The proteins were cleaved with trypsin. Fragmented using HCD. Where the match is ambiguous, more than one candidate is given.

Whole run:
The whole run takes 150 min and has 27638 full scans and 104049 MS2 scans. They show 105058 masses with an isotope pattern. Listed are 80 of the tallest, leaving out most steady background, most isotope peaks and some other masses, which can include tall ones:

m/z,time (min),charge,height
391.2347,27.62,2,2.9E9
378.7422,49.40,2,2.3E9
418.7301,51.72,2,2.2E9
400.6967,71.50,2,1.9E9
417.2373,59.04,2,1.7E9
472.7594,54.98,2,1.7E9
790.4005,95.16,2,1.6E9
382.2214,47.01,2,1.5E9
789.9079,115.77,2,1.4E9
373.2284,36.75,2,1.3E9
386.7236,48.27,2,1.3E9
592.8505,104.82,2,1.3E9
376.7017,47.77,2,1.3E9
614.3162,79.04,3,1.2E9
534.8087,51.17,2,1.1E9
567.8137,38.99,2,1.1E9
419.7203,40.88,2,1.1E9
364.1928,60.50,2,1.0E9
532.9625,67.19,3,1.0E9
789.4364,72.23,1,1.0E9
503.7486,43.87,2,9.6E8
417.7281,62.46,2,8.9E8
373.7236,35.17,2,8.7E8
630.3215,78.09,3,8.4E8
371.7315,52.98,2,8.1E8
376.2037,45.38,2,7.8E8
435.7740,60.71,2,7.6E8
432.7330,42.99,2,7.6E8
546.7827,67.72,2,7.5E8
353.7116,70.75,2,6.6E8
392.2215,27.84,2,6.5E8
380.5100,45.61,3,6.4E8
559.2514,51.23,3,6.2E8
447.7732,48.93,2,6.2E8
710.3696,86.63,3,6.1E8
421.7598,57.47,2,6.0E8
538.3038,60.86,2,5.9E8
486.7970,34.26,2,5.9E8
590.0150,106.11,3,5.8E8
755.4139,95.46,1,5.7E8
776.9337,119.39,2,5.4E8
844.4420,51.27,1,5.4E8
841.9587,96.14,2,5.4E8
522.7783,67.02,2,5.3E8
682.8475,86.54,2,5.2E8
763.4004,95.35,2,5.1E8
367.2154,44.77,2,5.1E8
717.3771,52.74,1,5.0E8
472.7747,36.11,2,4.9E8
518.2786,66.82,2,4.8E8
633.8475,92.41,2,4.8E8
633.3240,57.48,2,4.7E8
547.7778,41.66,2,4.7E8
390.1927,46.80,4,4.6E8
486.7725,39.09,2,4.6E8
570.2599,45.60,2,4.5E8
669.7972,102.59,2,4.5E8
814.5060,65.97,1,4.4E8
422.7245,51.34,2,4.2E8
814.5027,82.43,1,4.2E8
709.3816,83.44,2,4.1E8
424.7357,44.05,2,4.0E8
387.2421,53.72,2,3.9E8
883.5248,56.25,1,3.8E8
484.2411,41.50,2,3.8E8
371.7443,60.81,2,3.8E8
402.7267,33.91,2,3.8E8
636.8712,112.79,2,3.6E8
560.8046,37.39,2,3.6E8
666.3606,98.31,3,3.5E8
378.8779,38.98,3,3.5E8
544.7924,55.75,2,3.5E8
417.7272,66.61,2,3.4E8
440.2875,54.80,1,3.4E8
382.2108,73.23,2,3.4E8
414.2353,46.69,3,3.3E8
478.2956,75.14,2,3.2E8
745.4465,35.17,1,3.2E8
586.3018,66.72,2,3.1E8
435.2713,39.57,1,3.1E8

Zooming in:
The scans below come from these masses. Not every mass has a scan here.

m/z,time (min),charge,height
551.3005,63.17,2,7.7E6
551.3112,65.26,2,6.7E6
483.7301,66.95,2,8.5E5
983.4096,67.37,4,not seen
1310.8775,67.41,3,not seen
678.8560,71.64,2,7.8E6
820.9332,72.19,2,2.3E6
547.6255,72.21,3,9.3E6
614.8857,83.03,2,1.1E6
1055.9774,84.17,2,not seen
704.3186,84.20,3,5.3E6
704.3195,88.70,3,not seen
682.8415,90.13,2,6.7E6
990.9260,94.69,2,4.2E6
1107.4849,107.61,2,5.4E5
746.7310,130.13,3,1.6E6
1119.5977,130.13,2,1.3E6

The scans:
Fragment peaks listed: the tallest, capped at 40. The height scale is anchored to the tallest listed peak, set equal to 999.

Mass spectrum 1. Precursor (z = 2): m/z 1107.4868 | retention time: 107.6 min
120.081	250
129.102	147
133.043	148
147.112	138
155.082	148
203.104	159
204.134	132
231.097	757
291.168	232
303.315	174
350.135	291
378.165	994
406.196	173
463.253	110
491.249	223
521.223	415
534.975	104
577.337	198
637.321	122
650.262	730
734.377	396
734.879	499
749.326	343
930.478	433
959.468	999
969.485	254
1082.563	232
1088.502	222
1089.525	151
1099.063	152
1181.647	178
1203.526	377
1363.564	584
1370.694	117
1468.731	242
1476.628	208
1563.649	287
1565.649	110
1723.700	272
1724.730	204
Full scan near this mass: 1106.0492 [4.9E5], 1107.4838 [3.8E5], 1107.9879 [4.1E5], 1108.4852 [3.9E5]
Explained peaks: 959.47 [y9]; 378.17 [b3]; 231.10 [b2]; 650.26 [y6]; 1363.56 [y12]; 521.22 [y5]; 1203.53 [y11]; 749.33 [y7]; 1723.70 [y15]; 120.08 [immonium F]; 291.17 [y3]; 491.25 [b4]; 1088.50 [y10]; 1476.63 [y13]; 406.20 [y4]; 203.10 [a2]; 133.04 [immonium C(cam)]; 129.10 [y1-H2O]; 147.11 [y1]; 204.13 [y2]; 463.25 [a4]
Best hit: TEFLC[Carbamidomethyl]SLC[Carbamidomethyl]DEPLVEDDSGK - confident, 99%

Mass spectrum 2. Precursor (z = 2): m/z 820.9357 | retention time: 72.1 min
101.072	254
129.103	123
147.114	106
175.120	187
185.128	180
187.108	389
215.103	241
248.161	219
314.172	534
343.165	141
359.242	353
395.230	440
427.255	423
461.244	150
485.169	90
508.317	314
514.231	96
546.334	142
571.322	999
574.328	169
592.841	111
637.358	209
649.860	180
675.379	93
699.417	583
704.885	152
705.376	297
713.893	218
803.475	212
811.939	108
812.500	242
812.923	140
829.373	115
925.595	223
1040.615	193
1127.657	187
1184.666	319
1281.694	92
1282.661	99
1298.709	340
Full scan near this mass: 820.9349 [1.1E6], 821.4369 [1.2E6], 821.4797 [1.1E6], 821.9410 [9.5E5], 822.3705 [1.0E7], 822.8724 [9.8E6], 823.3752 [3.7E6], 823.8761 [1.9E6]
Explained peaks: 571.32 [y5]; 699.42 [y6]; 187.11 [a2]; 359.24 [y3]; 1298.71 [y12]; 1184.67 [y11]; 705.38 [y13-NH3++]; 101.07 [immonium Q]; 812.50 [y7]; 215.10 [b2]; 925.60 [y8]; 713.89 [y13++]; 1040.62 [y9]; 175.12 [y1]; 1127.66 [y10]; 185.13 [int AI]; 649.86 [y12++]; 704.89 [y13-H2O++]; 343.17 [b3]; 829.37 [b8]; 592.84 [y11++]; 811.94 [p-H2O++]; 514.23 [b5]; 1281.69 [y12-NH3]
Best hit: DVQNGSDLIKPDAIR - confident, 99%

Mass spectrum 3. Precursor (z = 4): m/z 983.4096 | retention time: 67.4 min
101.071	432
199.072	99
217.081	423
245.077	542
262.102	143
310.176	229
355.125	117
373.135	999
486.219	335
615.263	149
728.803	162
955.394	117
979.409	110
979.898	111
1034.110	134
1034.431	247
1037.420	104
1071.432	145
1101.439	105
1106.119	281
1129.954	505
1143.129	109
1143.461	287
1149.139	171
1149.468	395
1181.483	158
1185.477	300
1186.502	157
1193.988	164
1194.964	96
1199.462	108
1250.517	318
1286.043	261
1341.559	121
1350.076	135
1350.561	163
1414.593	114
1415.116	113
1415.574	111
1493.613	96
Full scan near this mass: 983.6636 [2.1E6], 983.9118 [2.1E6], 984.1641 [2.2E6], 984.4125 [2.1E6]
Explained peaks: 373.14 [b3]; 245.08 [b2]; 1129.95 [y18++]; 101.07 [immonium Q]; 217.08 [a2]; 1149.47 [y29+++ isotope]; 486.22 [b4]; 1250.52 [y20++]; 1185.48 [y19-NH3++]; 1106.12 [y28+++]; 1286.04 [y21++]; 310.18 [y2]; 1149.14 [y29+++]; 1193.99 [y19++]; 728.80 [y11++]; 615.26 [b5]; 1350.08 [y22++]; 1034.11 [y26+++]; 1341.56 [y22-NH3++]; 955.39 [y7]; 355.13 [b3-H2O]; 1414.59 [y23++]; 979.41 [y15++]; 1199.46 [y9]; 1101.44 [y17++]; 1493.61 [y25++]
Best hit: DEQLESENGTEQALQGEDEKEDEKEDEEEEEYK - confident, 99%

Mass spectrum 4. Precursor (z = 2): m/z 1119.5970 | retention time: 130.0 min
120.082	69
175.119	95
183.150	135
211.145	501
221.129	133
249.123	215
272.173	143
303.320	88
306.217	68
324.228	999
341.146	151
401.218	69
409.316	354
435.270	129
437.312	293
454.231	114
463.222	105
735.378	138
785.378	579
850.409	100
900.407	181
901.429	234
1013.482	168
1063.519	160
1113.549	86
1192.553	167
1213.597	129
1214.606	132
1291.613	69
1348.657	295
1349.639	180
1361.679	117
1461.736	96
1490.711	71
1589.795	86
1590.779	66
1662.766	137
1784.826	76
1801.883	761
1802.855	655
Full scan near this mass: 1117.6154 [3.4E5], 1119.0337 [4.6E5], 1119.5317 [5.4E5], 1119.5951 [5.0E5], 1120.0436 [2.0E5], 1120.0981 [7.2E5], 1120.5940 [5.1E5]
Explained peaks: 324.23 [b3]; 1801.88 [y16]; 211.15 [b2]; 409.32 [a4]; 1348.66 [y12]; 437.31 [b4]; 901.43 [y16++]; 1192.55 [y10]; 1063.52 [y9]; 341.15 [int PDQ]; 735.38 [y6]; 183.15 [a2]; 435.27 [y3]; 454.23 [int IPDQ]; 850.41 [y7]; 1461.74 [y13]; 175.12 [y1]; 1589.80 [y14]; 1784.83 [y16-NH3]; 1291.61 [y11]; 120.08 [immonium F]; 306.22 [b3-H2O]
Best hit: LPLIPDQIGVENVDNADFLR - confident, 99%

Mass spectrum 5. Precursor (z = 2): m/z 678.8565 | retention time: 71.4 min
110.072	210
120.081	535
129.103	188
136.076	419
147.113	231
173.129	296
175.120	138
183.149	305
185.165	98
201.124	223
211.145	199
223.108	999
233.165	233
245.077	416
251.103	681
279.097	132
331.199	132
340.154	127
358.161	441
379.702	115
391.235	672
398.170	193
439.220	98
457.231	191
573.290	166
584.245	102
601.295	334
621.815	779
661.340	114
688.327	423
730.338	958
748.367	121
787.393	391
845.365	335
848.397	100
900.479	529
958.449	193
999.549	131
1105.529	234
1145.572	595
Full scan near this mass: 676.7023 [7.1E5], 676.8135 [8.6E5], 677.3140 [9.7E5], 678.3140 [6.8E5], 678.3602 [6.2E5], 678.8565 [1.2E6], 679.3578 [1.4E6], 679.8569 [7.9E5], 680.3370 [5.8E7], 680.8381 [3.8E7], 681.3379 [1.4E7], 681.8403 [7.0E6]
Explained peaks: 900.48 [y8]; 358.16 [b3]; 688.33 [y6]; 245.08 [b2]; 787.39 [y7]; 601.30 [y5]; 147.11 [y1]; 457.23 [b4]; 129.10 [y1-H2O]; 999.55 [y9]; 340.15 [b3-H2O]; 439.22 [b4-H2O]
Best hit: EDLVIVSPNNEK - confident, 99%
Further peaks fit a co-eluting peptide: SYFIDPQNEDK [z=2] - 251.10 [b2]; 398.17 [b3]; 730.34 [y6]; 845.37 [y7]; 958.45 [y8]

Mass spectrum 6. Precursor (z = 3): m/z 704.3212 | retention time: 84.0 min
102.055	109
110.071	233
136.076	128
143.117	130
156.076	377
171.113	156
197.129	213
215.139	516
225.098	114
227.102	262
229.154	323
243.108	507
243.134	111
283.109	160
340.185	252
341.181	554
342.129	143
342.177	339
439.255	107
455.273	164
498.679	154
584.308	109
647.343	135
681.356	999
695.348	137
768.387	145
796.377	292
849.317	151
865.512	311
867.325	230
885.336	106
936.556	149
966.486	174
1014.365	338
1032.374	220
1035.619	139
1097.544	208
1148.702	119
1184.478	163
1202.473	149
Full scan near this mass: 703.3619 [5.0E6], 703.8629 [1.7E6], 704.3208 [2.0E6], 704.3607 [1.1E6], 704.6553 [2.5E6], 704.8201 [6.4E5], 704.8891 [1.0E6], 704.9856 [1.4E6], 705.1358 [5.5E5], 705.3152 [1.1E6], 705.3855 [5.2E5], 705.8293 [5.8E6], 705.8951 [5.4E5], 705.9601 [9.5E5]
Explained peaks: 681.36 [y6]; 341.18 [y6++]; 215.14 [a2]; 243.11 [y2]; 156.08 [y1]; 342.18 [y3]; 1014.37 [b8-H2O]; 796.38 [y7]; 227.10 [int PE]; 340.19 [int PEI]; 110.07 [immonium H]; 867.33 [b7-H2O]; 1032.37 [b8]; 966.49 [y9]; 1184.48 [b10-H2O]; 171.11 [int LG]; 1202.47 [b10]; 342.13 [int DPE]; 143.12 [int LG-CO]; 225.10 [y2-H2O]; 243.13 [b2]; 102.06 [a1]; 584.31 [y5]; 439.26 [int PEIV]; 885.34 [b7]
Best hit: EIEEHC[Carbamidomethyl]SM[Oxidation]LGLDPEIVSH - confident, 99%

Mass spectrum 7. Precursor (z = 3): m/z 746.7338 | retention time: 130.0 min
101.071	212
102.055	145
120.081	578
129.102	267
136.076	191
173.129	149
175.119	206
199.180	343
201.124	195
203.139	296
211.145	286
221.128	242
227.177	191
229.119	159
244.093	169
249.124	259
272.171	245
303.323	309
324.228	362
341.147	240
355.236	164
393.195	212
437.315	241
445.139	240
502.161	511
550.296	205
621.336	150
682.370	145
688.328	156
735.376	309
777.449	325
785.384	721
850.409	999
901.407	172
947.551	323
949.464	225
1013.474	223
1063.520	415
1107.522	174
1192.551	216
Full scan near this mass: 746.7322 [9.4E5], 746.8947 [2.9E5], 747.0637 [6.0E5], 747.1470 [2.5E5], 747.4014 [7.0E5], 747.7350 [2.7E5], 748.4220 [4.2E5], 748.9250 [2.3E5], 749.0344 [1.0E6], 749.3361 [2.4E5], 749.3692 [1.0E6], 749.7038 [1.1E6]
Same neutral mass as scan 4, at another charge and at about the same time. Recurring here: scan 4's b2, b3, b4, y1, y6, y7, y9 and y10.
Explained peaks: 850.41 [y7]; 120.08 [immonium F]; 1063.52 [y9]; 324.23 [b3]; 199.18 [int LI-CO]; 777.45 [b7]; 947.55 [b9]; 735.38 [y6]; 211.15 [b2]; 437.32 [b4]; 341.15 [int PDQ]; 949.46 [y8]; 1192.55 [y10]; 101.07 [immonium Q]; 175.12 [y1]; 550.30 [y4]; 201.12 [int VE-CO]; 227.18 [int LI]; 244.09 [int DQ]; 229.12 [int VE]; 621.34 [y5]; 102.06 [immonium E]
Best hit: LPLIPDQIGVENVDNADFLR - confident, 99%

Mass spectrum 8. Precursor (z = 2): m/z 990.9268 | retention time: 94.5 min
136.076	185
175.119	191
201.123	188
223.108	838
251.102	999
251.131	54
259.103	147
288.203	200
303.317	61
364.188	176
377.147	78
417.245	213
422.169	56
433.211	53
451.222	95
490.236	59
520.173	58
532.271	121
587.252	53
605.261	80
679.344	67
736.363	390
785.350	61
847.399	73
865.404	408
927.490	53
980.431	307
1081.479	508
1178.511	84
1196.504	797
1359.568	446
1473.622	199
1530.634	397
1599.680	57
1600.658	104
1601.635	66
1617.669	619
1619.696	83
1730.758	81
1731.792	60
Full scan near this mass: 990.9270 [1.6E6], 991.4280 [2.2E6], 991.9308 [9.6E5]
Explained peaks: 251.10 [b2]; 223.11 [a2]; 1196.50 [y10]; 1617.67 [y14]; 1081.48 [y9]; 1359.57 [y11]; 865.40 [y7]; 1530.63 [y13]; 736.36 [y6]; 980.43 [y8]; 417.25 [y3]; 288.20 [y2]; 1473.62 [y12]; 175.12 [y1]; 201.12 [int IS]; 136.08 [immonium Y]; 364.19 [b3]; 259.10 [int SGN]; 532.27 [y4]; 451.22 [b4]; 1730.76 [y15]; 605.26 [b6-NH3]; 847.40 [y7-H2O]; 679.34 [y5]; 785.35 [b7]; 422.17 [int SGNY]; 433.21 [b4-H2O]
Best hit: SYISGNYDTDEGFDELR - confident, 99%

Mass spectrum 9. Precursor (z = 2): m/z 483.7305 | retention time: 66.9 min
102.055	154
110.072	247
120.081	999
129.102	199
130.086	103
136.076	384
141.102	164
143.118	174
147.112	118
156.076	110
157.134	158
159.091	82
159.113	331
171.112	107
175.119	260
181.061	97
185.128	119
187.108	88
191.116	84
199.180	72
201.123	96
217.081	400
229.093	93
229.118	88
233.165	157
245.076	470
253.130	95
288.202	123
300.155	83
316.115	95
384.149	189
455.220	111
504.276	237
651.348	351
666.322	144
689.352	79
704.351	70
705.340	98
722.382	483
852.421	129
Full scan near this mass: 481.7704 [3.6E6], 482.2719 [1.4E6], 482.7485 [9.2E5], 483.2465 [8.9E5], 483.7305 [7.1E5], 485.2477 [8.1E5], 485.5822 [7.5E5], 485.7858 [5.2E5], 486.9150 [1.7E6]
Explained peaks: 120.08 [immonium F]; 722.38 [y6]; 245.08 [b2]; 217.08 [a2]; 651.35 [y5]; 175.12 [y1]; 504.28 [y4]; 102.06 [immonium E]; 288.20 [y2]; 316.12 [b3]
Best hit: DEAFSELR - confident, 99%

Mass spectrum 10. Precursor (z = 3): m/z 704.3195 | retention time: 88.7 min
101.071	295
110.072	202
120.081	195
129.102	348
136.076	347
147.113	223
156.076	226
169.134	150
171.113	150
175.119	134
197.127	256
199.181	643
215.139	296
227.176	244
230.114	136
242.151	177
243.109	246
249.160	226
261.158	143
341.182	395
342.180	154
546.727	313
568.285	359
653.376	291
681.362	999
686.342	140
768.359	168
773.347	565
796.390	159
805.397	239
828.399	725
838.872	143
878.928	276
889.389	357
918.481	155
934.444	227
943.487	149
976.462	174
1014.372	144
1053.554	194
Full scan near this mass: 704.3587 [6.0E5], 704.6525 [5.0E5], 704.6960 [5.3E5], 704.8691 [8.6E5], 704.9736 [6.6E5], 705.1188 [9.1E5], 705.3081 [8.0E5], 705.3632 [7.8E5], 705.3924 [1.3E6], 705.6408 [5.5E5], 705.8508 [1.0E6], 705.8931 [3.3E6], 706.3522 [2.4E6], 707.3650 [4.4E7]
The same precursor as scan 6, but 5 min later. Recurring here: scan 6's y1, y2, y3, y6, y6++ and y7.
Explained peaks: 681.36 [y6]; 341.18 [y6++]; 215.14 [a2]; 243.11 [y2]; 156.08 [y1]; 110.07 [immonium H]; 796.39 [y7]; 342.18 [y3]; 1014.37 [b8-H2O]
Best hit: EIEEHC[Carbamidomethyl]SM[Oxidation]LGLDPEIVSH - fairly confident, 90%

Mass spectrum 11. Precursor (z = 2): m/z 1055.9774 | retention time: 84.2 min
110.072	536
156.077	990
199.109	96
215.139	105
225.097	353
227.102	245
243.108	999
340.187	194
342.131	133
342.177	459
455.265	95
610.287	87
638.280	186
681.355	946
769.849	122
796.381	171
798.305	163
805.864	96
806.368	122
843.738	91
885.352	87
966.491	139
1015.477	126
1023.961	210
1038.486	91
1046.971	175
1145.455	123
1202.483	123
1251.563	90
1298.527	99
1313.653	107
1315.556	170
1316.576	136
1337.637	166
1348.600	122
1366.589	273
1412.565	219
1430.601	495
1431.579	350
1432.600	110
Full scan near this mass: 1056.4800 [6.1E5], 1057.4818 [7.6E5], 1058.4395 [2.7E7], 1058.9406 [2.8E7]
The same neutral mass as scan 6, in a different charge state and at about the same time. The peaks in common include scan 6's b7, b10, y1, y2, y3, y6, y7 and y9.
Explained peaks: 243.11 [y2]; 156.08 [y1]; 681.36 [y6]; 110.07 [immonium H]; 1430.60 [b12]; 342.18 [y3]; 225.10 [y2-H2O]; 1366.59 [b12-CH4SO]; 227.10 [int PE]; 1412.57 [b12-H2O]; 340.19 [int PEI]; 638.28 [b5]; 1046.97 [p-H2O++]; 796.38 [y7]; 1315.56 [b11]; 798.31 [b6]; 966.49 [y9]; 342.13 [int DPE]; 1202.48 [b10]; 1145.46 [b9]; 806.37 [y14++ isotope]; 1313.65 [y12]; 215.14 [a2]; 199.11 [int PE-CO]; 805.86 [y14++]; 455.27 [y4]; 1251.56 [b11-CH4SO]; 610.29 [a5]; 885.35 [b7]
Best hit: EIEEHC[Carbamidomethyl]SM[Oxidation]LGLDPEIVSH - confident, 99%

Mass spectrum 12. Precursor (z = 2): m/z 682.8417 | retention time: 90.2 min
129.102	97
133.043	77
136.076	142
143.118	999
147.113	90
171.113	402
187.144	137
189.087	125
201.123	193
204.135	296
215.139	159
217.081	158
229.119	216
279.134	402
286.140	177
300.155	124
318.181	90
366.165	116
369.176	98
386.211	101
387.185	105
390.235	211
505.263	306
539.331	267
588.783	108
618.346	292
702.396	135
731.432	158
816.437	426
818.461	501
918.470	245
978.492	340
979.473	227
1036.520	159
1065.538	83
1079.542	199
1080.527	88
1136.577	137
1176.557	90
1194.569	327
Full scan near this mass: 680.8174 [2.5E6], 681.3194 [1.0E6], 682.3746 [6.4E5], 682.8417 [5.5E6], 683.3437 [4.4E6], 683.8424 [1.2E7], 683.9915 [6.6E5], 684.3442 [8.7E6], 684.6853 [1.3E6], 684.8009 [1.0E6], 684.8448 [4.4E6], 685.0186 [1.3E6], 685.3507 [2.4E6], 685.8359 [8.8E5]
Explained peaks: 143.12 [a2]; 818.46 [y8]; 171.11 [b2]; 978.49 [y9]; 1194.57 [y11]; 505.26 [y5]; 204.14 [y2]; 618.35 [y6]; 229.12 [int ID]; 390.24 [y4]; 1079.54 [y10]; 201.12 [int SL]; 286.14 [b3]; 731.43 [y7]; 217.08 [int DT]; 189.09 [int DT-CO]; 588.78 [y11-H2O++]; 387.19 [b4]; 369.18 [b4-H2O]; 129.10 [y1-H2O]; 147.11 [y1]; 1176.56 [y11-H2O]; 133.04 [immonium C(cam)]
Best hit: GIDTC[Carbamidomethyl]SLIDSVGK - confident, 99%

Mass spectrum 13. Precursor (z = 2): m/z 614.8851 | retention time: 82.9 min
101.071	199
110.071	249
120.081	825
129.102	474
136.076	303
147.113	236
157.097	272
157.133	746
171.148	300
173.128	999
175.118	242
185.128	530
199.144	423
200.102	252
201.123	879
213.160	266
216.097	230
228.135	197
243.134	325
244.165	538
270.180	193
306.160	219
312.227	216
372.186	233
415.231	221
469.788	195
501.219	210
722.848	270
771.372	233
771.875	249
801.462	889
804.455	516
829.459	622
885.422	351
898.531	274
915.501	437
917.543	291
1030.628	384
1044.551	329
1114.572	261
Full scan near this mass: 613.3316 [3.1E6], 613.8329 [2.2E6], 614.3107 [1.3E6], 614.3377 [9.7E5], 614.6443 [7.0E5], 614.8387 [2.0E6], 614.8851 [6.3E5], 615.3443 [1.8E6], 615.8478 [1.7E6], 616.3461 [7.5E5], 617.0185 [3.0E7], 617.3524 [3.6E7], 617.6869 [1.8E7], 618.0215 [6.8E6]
Explained peaks: 804.46 [y7]; 199.14 [b2]; 1030.63 [y9]; 171.15 [a2]; 917.54 [y8]; 175.12 [y1]; 312.23 [b3]; 101.07 [immonium Q]
Best hit: VVLLTTVQTVR - fairly confident, 90%

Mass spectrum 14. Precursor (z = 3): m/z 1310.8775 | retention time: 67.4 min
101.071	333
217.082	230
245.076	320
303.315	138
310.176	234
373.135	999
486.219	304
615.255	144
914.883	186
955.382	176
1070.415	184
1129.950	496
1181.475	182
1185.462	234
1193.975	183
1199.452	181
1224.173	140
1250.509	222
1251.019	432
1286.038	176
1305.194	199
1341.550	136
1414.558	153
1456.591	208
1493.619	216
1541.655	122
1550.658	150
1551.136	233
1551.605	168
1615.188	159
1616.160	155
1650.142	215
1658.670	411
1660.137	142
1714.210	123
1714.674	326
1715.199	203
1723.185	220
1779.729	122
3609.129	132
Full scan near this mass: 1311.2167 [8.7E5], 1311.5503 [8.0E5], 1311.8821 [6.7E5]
The same neutral mass as scan 3, at another charge and at about the same time. Recurring here: scan 3's y2, y7, y9, y18++, y19++, y20++, y21++ and y25++.
Explained peaks: 373.14 [b3]; 1129.95 [y18++]; 1251.02 [y20++ isotope]; 1658.67 [y28++]; 101.07 [immonium Q]; 1714.67 [y29-NH3++]; 245.08 [b2]; 486.22 [b4]; 310.18 [y2]; 1185.46 [y19-NH3++]; 217.08 [a2]; 1250.51 [y20++]; 1723.19 [y29++]; 1493.62 [y25++]; 1650.14 [y28-NH3++]; 1456.59 [y11]; 1305.19 [p-NH3+++]; 914.88 [y14++]; 1070.42 [y8]; 1193.98 [y19++]; 1199.45 [y9]; 1286.04 [y21++]; 955.38 [y7]; 1615.19 [y27++]; 1414.56 [b13-NH3]; 1550.66 [y26++]; 615.26 [b5]; 1341.55 [y22-NH3++]; 1714.21 [y29-H2O++]; 1541.66 [y26-H2O++]; 1779.73 [y30++]
Best hit: DEQLESENGTEQALQGEDEKEDEKEDEEEEEYK - confident, 99%

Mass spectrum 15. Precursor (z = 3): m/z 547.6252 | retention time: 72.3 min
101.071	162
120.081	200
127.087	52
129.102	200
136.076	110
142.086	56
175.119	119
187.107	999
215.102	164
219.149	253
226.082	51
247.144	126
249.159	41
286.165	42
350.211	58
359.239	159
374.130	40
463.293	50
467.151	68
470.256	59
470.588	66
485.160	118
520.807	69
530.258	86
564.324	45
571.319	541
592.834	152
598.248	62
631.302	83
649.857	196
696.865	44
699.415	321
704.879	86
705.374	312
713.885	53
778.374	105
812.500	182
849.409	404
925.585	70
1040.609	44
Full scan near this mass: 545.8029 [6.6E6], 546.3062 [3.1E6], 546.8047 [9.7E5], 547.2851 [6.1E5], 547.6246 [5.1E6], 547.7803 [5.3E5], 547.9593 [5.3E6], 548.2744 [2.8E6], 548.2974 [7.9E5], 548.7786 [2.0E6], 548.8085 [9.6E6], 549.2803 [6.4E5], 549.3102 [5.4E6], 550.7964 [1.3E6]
The same neutral mass as scan 2, in a different charge state and at about the same time. Recurring here: that scan's y5, y6, y7, y8, y9, y11++, y12++ and y13++.
Explained peaks: 187.11 [a2]; 571.32 [y5]; 699.42 [y6]; 705.37 [y13-NH3++]; 649.86 [y12++]; 812.50 [y7]; 215.10 [b2]; 101.07 [immonium Q]; 359.24 [y3]; 592.83 [y11++]; 175.12 [y1]; 704.88 [y13-H2O++]; 925.59 [y8]; 520.81 [y9++]; 350.21 [y6++]; 713.89 [y13++]; 463.29 [y8++]; 564.32 [y10++]; 1040.61 [y9]; 286.17 [y5++]; 374.13 [int NGSD]
Best hit: DVQNGSDLIKPDAIR - confident, 99%

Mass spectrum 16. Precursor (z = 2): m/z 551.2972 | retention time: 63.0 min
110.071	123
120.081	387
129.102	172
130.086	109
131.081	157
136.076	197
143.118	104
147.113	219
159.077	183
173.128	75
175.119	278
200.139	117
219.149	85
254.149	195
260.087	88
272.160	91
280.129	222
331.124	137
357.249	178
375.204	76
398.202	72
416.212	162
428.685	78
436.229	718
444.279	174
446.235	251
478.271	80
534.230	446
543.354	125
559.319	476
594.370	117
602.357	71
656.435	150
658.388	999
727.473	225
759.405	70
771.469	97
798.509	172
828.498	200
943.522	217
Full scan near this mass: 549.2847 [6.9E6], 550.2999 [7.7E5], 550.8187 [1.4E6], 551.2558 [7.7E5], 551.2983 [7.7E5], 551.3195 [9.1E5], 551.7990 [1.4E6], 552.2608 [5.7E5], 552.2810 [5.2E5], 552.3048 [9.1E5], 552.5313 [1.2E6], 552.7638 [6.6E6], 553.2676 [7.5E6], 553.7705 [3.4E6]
Explained peaks: 658.39 [y6]; 559.32 [y5]; 175.12 [y1]; 446.24 [y4]; 943.52 [y9]; 828.50 [y8]; 159.08 [b2]; 131.08 [a2]; 331.12 [b4]; 771.47 [y7]; 260.09 [int SDG]
Best hit: ASDGIVLAAER - confident, 99%

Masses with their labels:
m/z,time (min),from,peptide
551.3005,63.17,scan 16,ASDGIVLAAER
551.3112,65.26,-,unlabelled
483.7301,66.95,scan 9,DEAFSELR
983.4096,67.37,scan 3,DEQLESENGTEQALQGEDEKEDEKEDEEEEEYK
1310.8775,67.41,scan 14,DEQLESENGTEQALQGEDEKEDEKEDEEEEEYK
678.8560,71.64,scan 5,EDLVIVSPNNEK
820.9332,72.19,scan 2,DVQNGSDLIKPDAIR
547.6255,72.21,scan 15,DVQNGSDLIKPDAIR
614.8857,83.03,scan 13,VVLLTTVQTVR
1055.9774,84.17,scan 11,EIEEHC[Carbamidomethyl]SM[Oxidation]LGLDPEIVSH
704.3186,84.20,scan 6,EIEEHC[Carbamidomethyl]SM[Oxidation]LGLDPEIVSH
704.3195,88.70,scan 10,EIEEHC[Carbamidomethyl]SM[Oxidation]LGLDPEIVSH
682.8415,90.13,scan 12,GIDTC[Carbamidomethyl]SLIDSVGK
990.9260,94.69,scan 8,SYISGNYDTDEGFDELR
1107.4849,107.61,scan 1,TEFLC[Carbamidomethyl]SLC[Carbamidomethyl]DEPLVEDDSGK
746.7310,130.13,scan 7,LPLIPDQIGVENVDNADFLR
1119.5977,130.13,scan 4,LPLIPDQIGVENVDNADFLR